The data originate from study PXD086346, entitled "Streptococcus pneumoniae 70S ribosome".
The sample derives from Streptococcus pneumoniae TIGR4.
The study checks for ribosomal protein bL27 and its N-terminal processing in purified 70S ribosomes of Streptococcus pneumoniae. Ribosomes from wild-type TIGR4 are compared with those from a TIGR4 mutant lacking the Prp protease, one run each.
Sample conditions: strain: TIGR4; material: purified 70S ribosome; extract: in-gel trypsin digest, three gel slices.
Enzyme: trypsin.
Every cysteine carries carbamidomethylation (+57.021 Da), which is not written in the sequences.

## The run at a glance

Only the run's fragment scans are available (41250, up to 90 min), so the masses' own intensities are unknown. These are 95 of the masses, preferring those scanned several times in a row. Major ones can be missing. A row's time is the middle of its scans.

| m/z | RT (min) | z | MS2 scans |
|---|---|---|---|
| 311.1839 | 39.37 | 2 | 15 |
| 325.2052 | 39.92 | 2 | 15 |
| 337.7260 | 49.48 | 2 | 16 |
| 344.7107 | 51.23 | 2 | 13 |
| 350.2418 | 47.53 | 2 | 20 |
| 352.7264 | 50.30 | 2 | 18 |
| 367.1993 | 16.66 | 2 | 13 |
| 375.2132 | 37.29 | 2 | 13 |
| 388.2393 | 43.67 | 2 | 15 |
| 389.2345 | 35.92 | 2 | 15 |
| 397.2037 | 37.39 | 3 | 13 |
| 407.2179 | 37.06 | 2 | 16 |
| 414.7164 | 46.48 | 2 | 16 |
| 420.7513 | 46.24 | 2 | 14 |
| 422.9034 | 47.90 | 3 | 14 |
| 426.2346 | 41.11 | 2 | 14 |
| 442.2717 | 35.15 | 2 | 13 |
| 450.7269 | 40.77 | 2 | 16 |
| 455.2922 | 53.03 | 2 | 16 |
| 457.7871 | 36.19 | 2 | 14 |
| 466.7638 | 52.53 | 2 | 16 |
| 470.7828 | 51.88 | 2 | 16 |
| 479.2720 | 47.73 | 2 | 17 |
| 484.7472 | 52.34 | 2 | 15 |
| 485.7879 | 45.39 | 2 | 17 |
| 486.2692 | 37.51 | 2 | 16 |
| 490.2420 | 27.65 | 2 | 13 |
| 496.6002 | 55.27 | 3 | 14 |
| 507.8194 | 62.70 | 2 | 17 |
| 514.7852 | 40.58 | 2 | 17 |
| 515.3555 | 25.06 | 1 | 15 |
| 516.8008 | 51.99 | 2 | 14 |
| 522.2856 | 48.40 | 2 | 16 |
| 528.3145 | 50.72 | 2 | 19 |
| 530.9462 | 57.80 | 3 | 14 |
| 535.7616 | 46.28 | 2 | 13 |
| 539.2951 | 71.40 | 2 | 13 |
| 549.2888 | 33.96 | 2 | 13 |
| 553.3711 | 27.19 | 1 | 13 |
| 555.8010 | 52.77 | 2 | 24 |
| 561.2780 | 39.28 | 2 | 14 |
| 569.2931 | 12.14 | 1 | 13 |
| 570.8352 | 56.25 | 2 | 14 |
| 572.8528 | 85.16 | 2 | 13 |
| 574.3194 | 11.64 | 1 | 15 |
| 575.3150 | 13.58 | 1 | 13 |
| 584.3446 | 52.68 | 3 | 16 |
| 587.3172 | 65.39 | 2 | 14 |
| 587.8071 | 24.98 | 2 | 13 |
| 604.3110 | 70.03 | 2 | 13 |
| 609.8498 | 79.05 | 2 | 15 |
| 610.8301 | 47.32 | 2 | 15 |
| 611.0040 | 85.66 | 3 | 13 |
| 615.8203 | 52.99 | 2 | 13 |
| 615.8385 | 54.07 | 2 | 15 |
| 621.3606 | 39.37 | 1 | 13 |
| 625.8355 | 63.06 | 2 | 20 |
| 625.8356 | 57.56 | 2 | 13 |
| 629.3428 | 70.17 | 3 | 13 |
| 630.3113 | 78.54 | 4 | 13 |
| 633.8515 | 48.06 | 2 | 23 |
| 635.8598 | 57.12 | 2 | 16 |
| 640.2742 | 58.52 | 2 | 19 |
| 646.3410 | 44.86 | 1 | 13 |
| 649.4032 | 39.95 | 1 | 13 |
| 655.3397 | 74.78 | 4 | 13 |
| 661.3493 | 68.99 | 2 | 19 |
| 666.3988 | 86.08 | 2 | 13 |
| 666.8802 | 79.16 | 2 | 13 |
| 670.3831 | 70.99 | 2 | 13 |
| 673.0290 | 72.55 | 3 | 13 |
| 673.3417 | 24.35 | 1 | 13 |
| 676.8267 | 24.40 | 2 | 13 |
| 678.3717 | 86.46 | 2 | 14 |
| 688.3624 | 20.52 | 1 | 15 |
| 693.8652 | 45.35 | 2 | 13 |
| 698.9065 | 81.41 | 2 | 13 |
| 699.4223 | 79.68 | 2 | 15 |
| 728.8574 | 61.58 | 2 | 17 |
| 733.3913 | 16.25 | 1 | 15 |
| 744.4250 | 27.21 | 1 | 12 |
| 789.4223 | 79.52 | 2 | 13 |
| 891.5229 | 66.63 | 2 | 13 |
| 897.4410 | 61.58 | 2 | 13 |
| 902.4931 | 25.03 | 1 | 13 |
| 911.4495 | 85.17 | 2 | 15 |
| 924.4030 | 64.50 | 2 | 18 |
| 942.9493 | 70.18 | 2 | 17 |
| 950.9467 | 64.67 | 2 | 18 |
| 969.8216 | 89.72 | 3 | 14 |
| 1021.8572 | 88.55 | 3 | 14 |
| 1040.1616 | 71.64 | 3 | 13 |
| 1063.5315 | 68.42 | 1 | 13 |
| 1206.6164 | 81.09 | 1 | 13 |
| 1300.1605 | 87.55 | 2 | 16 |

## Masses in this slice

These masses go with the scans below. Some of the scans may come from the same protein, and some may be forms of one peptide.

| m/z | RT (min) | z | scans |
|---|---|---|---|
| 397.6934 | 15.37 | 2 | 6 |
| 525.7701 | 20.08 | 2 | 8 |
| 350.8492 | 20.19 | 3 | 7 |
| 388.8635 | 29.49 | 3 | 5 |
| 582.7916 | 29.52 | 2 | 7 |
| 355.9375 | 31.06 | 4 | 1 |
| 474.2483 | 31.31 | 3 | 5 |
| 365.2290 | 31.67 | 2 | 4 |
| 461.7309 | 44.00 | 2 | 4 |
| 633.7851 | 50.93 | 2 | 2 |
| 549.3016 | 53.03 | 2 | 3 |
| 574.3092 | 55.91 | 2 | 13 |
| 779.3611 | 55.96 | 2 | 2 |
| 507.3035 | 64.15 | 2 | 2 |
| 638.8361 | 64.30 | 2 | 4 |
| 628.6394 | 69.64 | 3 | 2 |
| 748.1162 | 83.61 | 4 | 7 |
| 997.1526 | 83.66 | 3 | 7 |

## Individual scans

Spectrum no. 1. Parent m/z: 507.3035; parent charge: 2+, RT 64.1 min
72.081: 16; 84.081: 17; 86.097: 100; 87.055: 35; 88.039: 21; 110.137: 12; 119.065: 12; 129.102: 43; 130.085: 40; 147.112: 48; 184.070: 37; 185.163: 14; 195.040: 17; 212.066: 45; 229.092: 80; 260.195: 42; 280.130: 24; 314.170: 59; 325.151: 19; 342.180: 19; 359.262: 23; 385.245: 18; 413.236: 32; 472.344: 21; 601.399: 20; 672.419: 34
Matched peaks: {"y1": 147.112, "y2": 260.195, "y3": 359.262, "y4": 472.344, "y6": 672.419, "b2": 229.092, "b3": 342.180, "y1-H2O": 129.102, "y1-NH3": 130.085, "b2-NH3": 212.066, "b3-NH3": 325.151, "a1": 87.055, "int LAE": 314.170, "int AELV": 413.236, "imm V": 72.081, "imm K-NH3": 84.081, "imm L/I": 86.097}
Peptide: NNLAELVIK (confidence 0.99)
Source protein: Trigger factor (tig, Q97SG9)

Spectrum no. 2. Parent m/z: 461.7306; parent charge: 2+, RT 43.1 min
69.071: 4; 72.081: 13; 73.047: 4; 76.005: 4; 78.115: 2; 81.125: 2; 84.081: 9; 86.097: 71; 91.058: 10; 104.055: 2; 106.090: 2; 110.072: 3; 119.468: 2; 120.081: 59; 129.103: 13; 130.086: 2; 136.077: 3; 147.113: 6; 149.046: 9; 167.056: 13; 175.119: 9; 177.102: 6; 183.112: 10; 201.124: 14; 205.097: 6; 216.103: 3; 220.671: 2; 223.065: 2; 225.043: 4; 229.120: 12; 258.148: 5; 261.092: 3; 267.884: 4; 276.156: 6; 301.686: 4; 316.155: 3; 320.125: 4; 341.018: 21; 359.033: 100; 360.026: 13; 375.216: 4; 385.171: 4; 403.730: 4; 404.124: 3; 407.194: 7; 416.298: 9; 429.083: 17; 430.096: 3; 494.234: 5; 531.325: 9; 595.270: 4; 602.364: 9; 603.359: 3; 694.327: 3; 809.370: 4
Matched peaks: {"y1": 147.113, "y2": 276.156, "y3": 407.194, "y4": 494.234, "y5": 595.270, "y7": 809.370, "b2": 229.120, "y1-H2O": 129.103, "y1-NH3": 130.086, "y2-H2O": 258.148, "a2": 201.124, "imm V": 72.081, "imm K-NH3": 84.081, "imm L/I": 86.097, "imm M": 104.055}
Peptide: IDVTSMEK (confidence 0.99)
Source protein: Trigger factor (tig, Q97SG9)
Apparently also in the isolation window: DGFADKLR, 2+, precursor 461.24. Ions: y1 175.119, b3 320.125, y3 416.298, y4 531.325, y5 602.364

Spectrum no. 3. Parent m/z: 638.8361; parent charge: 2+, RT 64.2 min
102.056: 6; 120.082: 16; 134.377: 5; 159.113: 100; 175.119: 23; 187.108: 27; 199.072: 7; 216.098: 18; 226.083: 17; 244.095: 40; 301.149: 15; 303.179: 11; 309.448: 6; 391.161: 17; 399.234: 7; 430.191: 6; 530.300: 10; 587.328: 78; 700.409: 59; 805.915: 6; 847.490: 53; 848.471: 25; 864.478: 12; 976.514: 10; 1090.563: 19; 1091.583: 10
Matched peaks: {"y1": 175.119, "y2": 303.179, "y4": 530.300, "y5": 587.328, "y6": 700.409, "y7": 847.490, "y8": 976.514, "y9": 1090.563, "b2": 187.108, "b3": 301.149, "b4": 430.191, "y3-NH3": 399.234, "a2": 159.113, "int NE-CO": 216.098, "int NE-H2O": 226.083, "int NE": 244.095, "int NEF": 391.161, "imm E": 102.056, "imm F": 120.082}
Peptide: SVNEFLGNLQR (confidence 0.99)
Source protein: Trigger factor (tig, Q97SG9)

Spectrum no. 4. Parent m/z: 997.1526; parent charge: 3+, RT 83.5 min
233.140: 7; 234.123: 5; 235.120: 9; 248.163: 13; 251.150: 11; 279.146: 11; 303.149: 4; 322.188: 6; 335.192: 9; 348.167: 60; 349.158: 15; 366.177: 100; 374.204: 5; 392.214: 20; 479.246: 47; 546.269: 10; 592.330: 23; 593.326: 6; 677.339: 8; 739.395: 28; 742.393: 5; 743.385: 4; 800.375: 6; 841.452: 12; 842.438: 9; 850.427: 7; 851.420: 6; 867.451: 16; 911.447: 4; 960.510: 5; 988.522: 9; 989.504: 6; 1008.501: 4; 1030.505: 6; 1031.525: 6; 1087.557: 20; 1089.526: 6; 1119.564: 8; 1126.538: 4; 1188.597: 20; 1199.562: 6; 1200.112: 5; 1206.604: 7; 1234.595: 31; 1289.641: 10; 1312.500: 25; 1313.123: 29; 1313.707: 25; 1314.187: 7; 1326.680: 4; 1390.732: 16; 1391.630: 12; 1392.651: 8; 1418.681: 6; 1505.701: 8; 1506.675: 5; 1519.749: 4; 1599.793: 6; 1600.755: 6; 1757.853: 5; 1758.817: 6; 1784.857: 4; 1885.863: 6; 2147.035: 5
Matched peaks: {"y2": 248.163, "y3": 335.192, "y4": 392.214, "y5": 479.246, "y6": 592.330, "y7": 739.395, "y8": 867.451, "y9": 1030.505, "y10": 1087.557, "y11": 1188.597, "y12": 1289.641, "y14": 1505.701, "b3": 366.177, "b7": 911.447, "b8": 1008.501, "b10": 1206.604, "b11++": 677.339, "b13": 1599.793, "b13++": 800.375, "b20++": 1199.562, "y4-H2O": 374.204, "y8-NH3": 850.427, "b3-H2O": 348.167, "b15-NH3": 1784.857, "b16-NH3": 1885.863, "int HP": 235.120, "int IH": 251.150, "int PEYR": 546.269, "int PEYRPV": 742.393}
Peptide: DIHPEYRPVVFMDTTTGYQFLSGSTK (confidence 0.99)
Source protein: Large ribosomal subunit protein bL31B (rpmE2, P66200)

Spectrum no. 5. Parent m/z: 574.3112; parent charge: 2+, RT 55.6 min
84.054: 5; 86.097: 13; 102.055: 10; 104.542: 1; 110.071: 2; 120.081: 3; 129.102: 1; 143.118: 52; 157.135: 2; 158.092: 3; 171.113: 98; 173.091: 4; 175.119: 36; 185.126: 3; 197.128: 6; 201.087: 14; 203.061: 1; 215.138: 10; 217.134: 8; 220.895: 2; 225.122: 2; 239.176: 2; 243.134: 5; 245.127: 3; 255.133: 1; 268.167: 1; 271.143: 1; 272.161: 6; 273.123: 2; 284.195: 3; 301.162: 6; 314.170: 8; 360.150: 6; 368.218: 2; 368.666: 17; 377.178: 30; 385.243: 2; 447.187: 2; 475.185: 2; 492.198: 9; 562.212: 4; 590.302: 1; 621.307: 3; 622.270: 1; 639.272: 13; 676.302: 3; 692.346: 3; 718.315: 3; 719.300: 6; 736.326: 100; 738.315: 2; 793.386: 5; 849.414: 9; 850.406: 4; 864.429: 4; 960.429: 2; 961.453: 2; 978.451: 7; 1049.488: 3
Matched peaks: {"y1": 175.119, "y5": 621.307, "y6": 692.346, "y7": 793.386, "y8": 864.429, "b2": 171.113, "b3": 284.195, "y1-NH3": 158.092, "a2": 143.118, "int ESVM": 447.187, "imm L/I": 86.097, "imm E": 102.055}
Peptide: VALATAESVMR (confidence 0.99)
Source protein: Bifunctional protein GlmU (glmU, Q97R46)
Apparently also in the isolation window: VAELPFDSDR, 2+, precursor 574.78. Ions: y3 377.178, y5 639.272, y6 736.326, y7 849.414, y8 978.451, y9 1049.488

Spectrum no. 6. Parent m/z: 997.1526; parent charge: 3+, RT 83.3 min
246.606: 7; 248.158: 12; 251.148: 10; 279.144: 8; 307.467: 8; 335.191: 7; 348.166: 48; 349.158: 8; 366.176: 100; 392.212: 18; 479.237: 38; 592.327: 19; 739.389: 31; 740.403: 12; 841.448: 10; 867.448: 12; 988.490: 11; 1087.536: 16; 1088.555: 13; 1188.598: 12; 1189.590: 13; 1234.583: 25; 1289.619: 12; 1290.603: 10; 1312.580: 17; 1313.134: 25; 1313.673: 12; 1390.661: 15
Same precursor as scan 4 and at about the same time. The peaks in common include scan 4's y4, y5, y6, y7, y8, y10, y11 and y12.
Matched peaks: {"y2": 248.158, "y3": 335.191, "y4": 392.212, "y5": 479.237, "y6": 592.327, "y7": 739.389, "y8": 867.448, "y10": 1087.536, "y11": 1188.598, "y12": 1289.619, "y13": 1390.661, "b3": 366.176, "b3-H2O": 348.166, "b10-NH3": 1189.590, "b22-H2O++": 1290.603, "int IH": 251.148}
Peptide: DIHPEYRPVVFMDTTTGYQFLSGSTK (confidence 0.90)
Source protein: Large ribosomal subunit protein bL31B (rpmE2, P66200)

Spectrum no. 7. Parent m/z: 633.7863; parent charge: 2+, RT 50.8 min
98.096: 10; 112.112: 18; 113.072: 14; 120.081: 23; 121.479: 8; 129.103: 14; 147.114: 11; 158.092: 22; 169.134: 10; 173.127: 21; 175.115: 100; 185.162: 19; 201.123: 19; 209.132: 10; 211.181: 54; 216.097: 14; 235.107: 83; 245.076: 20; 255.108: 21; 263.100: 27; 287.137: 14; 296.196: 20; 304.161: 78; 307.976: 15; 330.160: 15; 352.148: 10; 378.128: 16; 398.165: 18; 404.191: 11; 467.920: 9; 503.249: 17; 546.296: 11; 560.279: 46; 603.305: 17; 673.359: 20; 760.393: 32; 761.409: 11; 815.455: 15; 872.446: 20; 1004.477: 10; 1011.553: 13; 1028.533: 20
Matched peaks: {"y3": 404.191, "y4": 503.249, "y5": 560.279, "y6": 673.359, "y7": 760.393, "y9": 1004.477, "b2": 263.100, "b3": 378.128, "y1-NH3": 158.092, "a2": 235.107, "imm F": 120.081}
Peptide: DFDESLGVNDR (confidence 0.99)
Source protein: Bifunctional protein GlmU (glmU, Q97R46)

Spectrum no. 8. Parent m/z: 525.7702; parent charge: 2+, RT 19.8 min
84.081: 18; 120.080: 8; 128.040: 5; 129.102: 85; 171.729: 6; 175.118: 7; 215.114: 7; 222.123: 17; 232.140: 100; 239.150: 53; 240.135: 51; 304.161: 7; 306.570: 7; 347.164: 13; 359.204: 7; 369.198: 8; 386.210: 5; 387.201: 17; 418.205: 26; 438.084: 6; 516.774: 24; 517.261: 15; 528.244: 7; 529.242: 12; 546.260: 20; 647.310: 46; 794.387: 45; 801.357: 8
Matched peaks: {"y1": 175.118, "y2": 232.140, "y3": 347.164, "y4": 418.205, "y5": 546.260, "y6": 647.310, "y7": 794.387, "y2-NH3": 215.114, "y5-H2O": 528.244, "y5-NH3": 529.242, "b2-H2O": 239.150, "b2-NH3": 240.135, "b3-NH3": 387.201, "precursor-H2O++": 516.774, "precursor-NH3++": 517.261, "imm K-NH3": 84.081, "imm F": 120.080}
Peptide: QKFTQADGR (confidence 0.99)
Source protein: Large ribosomal subunit protein bL31B (rpmE2, P66200)

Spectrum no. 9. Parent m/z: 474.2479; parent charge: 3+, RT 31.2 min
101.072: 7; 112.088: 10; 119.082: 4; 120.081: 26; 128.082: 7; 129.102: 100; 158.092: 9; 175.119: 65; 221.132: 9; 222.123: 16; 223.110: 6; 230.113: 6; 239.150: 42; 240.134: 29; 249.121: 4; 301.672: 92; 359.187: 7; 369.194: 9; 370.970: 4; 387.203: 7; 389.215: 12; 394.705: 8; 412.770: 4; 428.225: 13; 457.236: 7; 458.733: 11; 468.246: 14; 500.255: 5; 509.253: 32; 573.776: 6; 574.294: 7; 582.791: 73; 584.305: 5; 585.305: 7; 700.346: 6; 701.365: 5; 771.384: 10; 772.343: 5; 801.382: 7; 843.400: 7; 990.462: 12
Matched peaks: {"y1": 175.119, "y3": 389.215, "y5++": 301.672, "y6++": 359.187, "y7++": 394.705, "y8++": 458.733, "y9++": 509.253, "y10++": 582.791, "y1-NH3": 158.092, "y5-NH3": 585.305, "y9-H2O++": 500.255, "b2-H2O": 239.150, "b2-NH3": 240.134, "b2-H2O++": 120.081, "b3-NH3": 387.203, "b7-H2O": 801.382, "a1": 101.072, "precursor-H2O+++": 468.246, "int TQ": 230.113, "int FT": 249.121, "int DGRV": 428.225, "imm R-NH3": 112.088}
Peptide: QKFTQADGRVDR (confidence 0.99)
Source protein: Large ribosomal subunit protein bL31B (rpmE2, P66200)

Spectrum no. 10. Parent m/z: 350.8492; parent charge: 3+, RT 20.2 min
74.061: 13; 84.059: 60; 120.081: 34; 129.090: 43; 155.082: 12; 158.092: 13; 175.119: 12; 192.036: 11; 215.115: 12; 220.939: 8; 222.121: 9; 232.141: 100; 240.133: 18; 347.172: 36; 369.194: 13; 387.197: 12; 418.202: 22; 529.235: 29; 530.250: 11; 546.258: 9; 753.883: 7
Same neutral mass as scan 8, in a different charge state and at about the same time. Shared peaks include scan 8's y1, y2, y3, y4 and y5.
Matched peaks: {"y1": 175.119, "y2": 232.141, "y3": 347.172, "y4": 418.202, "y5": 546.258, "y1-NH3": 158.092, "y2-NH3": 215.115, "y5-NH3": 529.235, "b2-NH3": 240.133, "b2-H2O++": 120.081, "b3-NH3": 387.197, "imm T": 74.061}
Peptide: QKFTQADGR (confidence 0.99)
Source protein: Large ribosomal subunit protein bL31B (rpmE2, P66200)

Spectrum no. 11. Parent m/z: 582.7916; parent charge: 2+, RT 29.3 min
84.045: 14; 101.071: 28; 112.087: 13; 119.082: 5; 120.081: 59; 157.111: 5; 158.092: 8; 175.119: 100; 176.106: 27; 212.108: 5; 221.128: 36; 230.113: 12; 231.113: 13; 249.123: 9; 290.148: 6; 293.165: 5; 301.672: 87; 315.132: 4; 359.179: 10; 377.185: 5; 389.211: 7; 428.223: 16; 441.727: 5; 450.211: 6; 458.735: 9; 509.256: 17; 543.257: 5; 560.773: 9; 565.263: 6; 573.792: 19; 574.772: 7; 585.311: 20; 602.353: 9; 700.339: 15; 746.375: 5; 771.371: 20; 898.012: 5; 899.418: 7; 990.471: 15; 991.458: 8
Relative to scan 9, this peptide measures about 256.15 Da lighter. Recurring here: that scan's y1, y3, y5++, y6++, y8++ and y9++.
Matched peaks: {"y1": 175.119, "y2": 290.148, "y3": 389.211, "y5++": 301.672, "y6++": 359.179, "y8++": 458.735, "y9++": 509.256, "b2": 249.123, "b3": 377.185, "b9": 990.471, "y1-NH3": 158.092, "y5-NH3": 585.311, "y6-NH3": 700.339, "y7-NH3": 771.371, "y8-NH3": 899.418, "b2-H2O": 231.113, "a2": 221.128, "precursor-H2O++": 573.792, "int TQ": 230.113, "int QAD": 315.132, "int DGRV": 428.223, "imm Q-NH3": 84.045, "imm Q": 101.071, "imm R-NH3": 112.087, "imm F": 120.081}
Peptide: FTQADGRVDR (confidence 0.99)
Source protein: Large ribosomal subunit protein bL31B (rpmE2, P66200)

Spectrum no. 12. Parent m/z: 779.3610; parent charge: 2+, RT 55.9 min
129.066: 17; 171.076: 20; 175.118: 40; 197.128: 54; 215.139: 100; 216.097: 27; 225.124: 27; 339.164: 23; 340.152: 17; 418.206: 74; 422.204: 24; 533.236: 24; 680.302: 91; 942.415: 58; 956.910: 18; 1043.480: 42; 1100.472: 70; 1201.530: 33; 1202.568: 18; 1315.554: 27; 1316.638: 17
Matched peaks: {"y1": 175.118, "y3": 418.206, "y4": 533.236, "y5": 680.302, "y7": 942.415, "y8": 1043.480, "y10": 1201.530, "b2-H2O": 225.124, "b3-H2O": 339.164, "b3-NH3": 340.152, "a2": 215.139, "int NT": 216.097}
Peptide: EINTGTYVFDNER (confidence 0.99)
Source protein: Bifunctional protein GlmU (glmU, Q97R46)

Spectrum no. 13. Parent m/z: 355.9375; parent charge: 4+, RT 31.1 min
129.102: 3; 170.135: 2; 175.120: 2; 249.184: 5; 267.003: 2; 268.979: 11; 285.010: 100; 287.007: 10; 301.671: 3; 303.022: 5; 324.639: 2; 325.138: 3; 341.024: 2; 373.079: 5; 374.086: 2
Matched peaks: {"y1": 175.120, "y5++": 301.671}
Peptide: QKFTQADGRVDR (confidence 0.60)
Source protein: Large ribosomal subunit protein bL31B (rpmE2, P66200), if the peptide is right

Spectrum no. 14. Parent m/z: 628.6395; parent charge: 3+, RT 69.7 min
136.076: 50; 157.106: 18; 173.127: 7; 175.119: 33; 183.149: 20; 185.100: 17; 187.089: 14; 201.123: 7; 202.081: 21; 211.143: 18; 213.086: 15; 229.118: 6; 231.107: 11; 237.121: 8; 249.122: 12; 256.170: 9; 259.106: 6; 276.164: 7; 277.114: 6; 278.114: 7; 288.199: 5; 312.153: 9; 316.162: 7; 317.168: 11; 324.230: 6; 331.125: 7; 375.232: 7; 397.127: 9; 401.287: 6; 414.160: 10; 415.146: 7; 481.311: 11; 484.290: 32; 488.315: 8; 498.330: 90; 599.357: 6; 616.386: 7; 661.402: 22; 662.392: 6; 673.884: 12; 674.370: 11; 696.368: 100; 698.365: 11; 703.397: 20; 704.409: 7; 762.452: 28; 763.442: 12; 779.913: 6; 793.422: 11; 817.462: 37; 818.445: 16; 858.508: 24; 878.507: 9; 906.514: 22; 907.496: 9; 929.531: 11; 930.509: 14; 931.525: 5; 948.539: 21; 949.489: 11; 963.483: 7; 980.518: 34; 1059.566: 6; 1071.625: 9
Matched peaks: {"y1": 175.119, "y2": 288.199, "y3": 401.287, "y5": 661.402, "y6": 762.452, "b2": 202.081, "b3": 331.125, "y4-NH3": 481.311, "y8-H2O": 930.509, "b4-H2O": 414.160, "b4-NH3": 415.146, "int PLI": 324.230, "imm Y": 136.076}
Peptide: SNETVEFEGETYPLIR (confidence 0.99)
Source protein: Large ribosomal subunit protein bL31B (rpmE2, P66200)
Apparently also in the isolation window: RDVLPDPLYNSQLVTR, 3+, precursor 629.34. Ions: y3 375.232, b4 484.290, b6 696.368, b7 793.422, y8 980.518

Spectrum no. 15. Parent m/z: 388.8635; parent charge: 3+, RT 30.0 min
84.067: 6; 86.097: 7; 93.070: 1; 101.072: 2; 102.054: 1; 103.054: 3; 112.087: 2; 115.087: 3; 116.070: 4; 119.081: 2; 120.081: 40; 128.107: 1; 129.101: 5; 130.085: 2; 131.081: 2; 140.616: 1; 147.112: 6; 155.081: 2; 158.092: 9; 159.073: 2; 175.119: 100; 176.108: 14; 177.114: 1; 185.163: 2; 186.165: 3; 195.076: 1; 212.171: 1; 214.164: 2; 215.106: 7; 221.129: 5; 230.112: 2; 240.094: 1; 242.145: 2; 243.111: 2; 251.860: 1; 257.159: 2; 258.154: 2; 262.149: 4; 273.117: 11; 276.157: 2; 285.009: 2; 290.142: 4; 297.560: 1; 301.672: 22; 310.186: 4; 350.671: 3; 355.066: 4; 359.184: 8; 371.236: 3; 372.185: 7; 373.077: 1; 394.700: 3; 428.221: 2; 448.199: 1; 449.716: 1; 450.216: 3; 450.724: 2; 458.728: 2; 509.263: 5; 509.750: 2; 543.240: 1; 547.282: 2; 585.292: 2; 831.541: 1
Same neutral mass as scan 11, in a different charge state. Recurring here: that scan's y1, y2, y5++, y6++, y8++ and y9++.
Matched peaks: {"y1": 175.119, "y2": 290.142, "y5++": 301.672, "y6++": 359.184, "y7++": 394.700, "y8++": 458.728, "y9++": 509.263, "y1-NH3": 158.092, "y2-NH3": 273.117, "y3-NH3": 372.185, "y6-NH3++": 350.671, "y8-NH3++": 450.216, "a2": 221.129, "int TQ": 230.112, "int DGRV": 428.221, "imm Q": 101.072, "imm R-NH3": 112.087, "imm F": 120.081}
Peptide: FTQADGRVDR (confidence 0.99)
Source protein: Large ribosomal subunit protein bL31B (rpmE2, P66200)

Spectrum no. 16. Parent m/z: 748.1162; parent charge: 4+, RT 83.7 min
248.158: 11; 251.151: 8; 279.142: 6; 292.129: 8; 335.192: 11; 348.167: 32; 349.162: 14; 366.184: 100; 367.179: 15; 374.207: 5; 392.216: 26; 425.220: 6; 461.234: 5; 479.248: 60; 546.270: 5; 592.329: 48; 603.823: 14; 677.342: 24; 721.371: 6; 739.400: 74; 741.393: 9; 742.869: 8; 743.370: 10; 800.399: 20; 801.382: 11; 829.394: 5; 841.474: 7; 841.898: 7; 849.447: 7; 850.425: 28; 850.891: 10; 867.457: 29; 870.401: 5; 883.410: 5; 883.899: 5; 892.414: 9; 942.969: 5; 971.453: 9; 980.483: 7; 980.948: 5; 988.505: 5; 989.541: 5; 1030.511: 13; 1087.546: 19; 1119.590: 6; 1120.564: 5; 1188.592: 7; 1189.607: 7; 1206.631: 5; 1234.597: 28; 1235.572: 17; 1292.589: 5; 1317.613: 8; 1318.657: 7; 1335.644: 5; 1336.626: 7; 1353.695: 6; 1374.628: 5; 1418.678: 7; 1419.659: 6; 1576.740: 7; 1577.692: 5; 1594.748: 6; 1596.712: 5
The same neutral mass as scan 4, at another charge and at about the same time. Shared peaks include that scan's y4, y5, y6, y7, y8, y9, y10 and y11.
Matched peaks: {"y2": 248.158, "y3": 335.192, "y4": 392.216, "y5": 479.248, "y6": 592.329, "y7": 739.400, "y8": 867.457, "y9": 1030.511, "y10": 1087.546, "y11": 1188.592, "y16++": 892.414, "b3": 366.184, "b10": 1206.631, "b10++": 603.823, "b11": 1353.695, "b11++": 677.342, "b12++": 742.869, "b13++": 800.399, "b17++": 980.483, "y4-H2O": 374.207, "y5-H2O": 461.234, "y8-H2O": 849.447, "y8-NH3": 850.425, "y8-H2O++": 425.220, "y16-H2O++": 883.410, "y16-NH3++": 883.899, "b3-H2O": 348.167, "b10-NH3": 1189.607, "b14-H2O++": 841.898, "b16-H2O++": 942.969, "b17-H2O++": 971.453, "int IH": 251.151, "int YQ": 292.129, "int PEYR": 546.270, "b12++ 13C": 743.370}
Peptide: DIHPEYRPVVFMDTTTGYQFLSGSTK (confidence 0.99)
Source protein: Large ribosomal subunit protein bL31B (rpmE2, P66200)

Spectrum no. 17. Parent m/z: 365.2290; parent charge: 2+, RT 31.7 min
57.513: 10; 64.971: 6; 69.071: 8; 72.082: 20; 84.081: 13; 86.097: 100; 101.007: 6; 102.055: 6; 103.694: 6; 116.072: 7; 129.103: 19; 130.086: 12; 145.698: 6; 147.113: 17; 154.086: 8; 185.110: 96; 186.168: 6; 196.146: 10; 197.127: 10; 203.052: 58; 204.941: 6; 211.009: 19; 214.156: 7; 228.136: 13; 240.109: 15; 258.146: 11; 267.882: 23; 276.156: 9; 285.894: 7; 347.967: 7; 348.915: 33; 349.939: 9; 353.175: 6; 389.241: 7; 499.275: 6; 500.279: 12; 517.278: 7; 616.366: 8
Matched peaks: none
Peptide: no peptide assigned

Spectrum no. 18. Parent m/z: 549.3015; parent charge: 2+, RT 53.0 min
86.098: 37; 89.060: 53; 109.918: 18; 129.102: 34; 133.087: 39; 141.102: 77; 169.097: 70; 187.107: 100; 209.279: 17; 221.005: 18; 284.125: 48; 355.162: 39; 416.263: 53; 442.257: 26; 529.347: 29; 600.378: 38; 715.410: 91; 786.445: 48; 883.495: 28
Matched peaks: {"y4": 416.263, "y5": 529.347, "y6": 600.378, "y7": 715.410, "y8": 786.445, "y9": 883.495, "y9++": 442.257, "a2": 187.107, "int PA-CO": 141.102, "int PA": 169.097, "int PAD": 284.125, "int PADA": 355.162, "imm L/I": 86.098}
Peptide: DVPADAIAIGR (confidence 0.99)
Source protein: Bifunctional protein GlmU (glmU, Q97R46)

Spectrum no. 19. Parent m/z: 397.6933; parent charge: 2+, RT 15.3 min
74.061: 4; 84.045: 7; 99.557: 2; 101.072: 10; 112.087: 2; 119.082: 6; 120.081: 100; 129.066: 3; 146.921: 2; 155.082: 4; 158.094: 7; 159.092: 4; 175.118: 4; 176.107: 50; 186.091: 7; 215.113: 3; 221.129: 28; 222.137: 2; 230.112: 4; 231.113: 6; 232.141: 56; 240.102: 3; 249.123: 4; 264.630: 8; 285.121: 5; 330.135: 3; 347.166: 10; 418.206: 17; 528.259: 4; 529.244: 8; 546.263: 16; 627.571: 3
Compared with scan 10, the neutral mass is about 256.15 Da lighter. The peaks in common include that scan's y1, y2, y3, y4 and y5.
Matched peaks: {"y1": 175.118, "y2": 232.141, "y3": 347.166, "y4": 418.206, "y5": 546.263, "b2": 249.123, "y1-NH3": 158.094, "y2-NH3": 215.113, "y5-H2O++": 264.630, "b2-H2O": 231.113, "a2": 221.129, "int TQ": 230.112, "imm T": 74.061, "imm Q-NH3": 84.045, "imm Q": 101.072, "imm R-NH3": 112.087, "imm F": 120.081}
Peptide: FTQADGR (confidence 0.99)
Source protein: Large ribosomal subunit protein bL31B (rpmE2, P66200)

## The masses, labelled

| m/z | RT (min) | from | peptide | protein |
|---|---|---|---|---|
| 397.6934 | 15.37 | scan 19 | FTQADGR | rpmE2 |
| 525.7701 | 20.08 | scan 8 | QKFTQADGR | rpmE2 |
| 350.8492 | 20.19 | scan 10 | QKFTQADGR | rpmE2 |
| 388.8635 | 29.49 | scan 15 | FTQADGRVDR | rpmE2 |
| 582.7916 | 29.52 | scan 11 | FTQADGRVDR | rpmE2 |
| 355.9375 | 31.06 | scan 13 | QKFTQADGRVDR (uncertain) | rpmE2, if the peptide is right |
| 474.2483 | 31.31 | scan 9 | QKFTQADGRVDR | rpmE2 |
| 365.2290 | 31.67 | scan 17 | unlabelled | - |
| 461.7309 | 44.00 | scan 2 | IDVTSMEK | tig |
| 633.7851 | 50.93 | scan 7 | DFDESLGVNDR | glmU |
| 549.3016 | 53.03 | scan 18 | DVPADAIAIGR | glmU |
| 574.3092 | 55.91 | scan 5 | VALATAESVMR | glmU |
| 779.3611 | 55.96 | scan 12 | EINTGTYVFDNER | glmU |
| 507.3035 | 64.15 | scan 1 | NNLAELVIK | tig |
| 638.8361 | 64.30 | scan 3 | SVNEFLGNLQR | tig |
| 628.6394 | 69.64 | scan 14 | SNETVEFEGETYPLIR | rpmE2 |
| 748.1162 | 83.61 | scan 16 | DIHPEYRPVVFMDTTTGYQFLSGSTK | rpmE2 |
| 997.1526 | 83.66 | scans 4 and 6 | DIHPEYRPVVFMDTTTGYQFLSGSTK | rpmE2 |

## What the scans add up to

- Scans 1, 2 and 3: 3 peptides of Trigger factor (tig, Q97SG9). These scans cover residues 93-100, 148-156 and 317-327 of its 427 residues.
- Scans 4, 6, 8, 9, 10, 11, 14, 15, 16 and 19: 6 peptides of Large ribosomal subunit protein bL31B (rpmE2, P66200). These scans cover residues 4-29, 31-46 and 61-72 of its 80 residues. Scan 13 may belong here too.
- Scans 5, 7, 12 and 18: 4 peptides of Bifunctional protein GlmU (glmU, Q97R46). These scans cover residues 167-179, 219-240 and 429-439 of its 459 residues.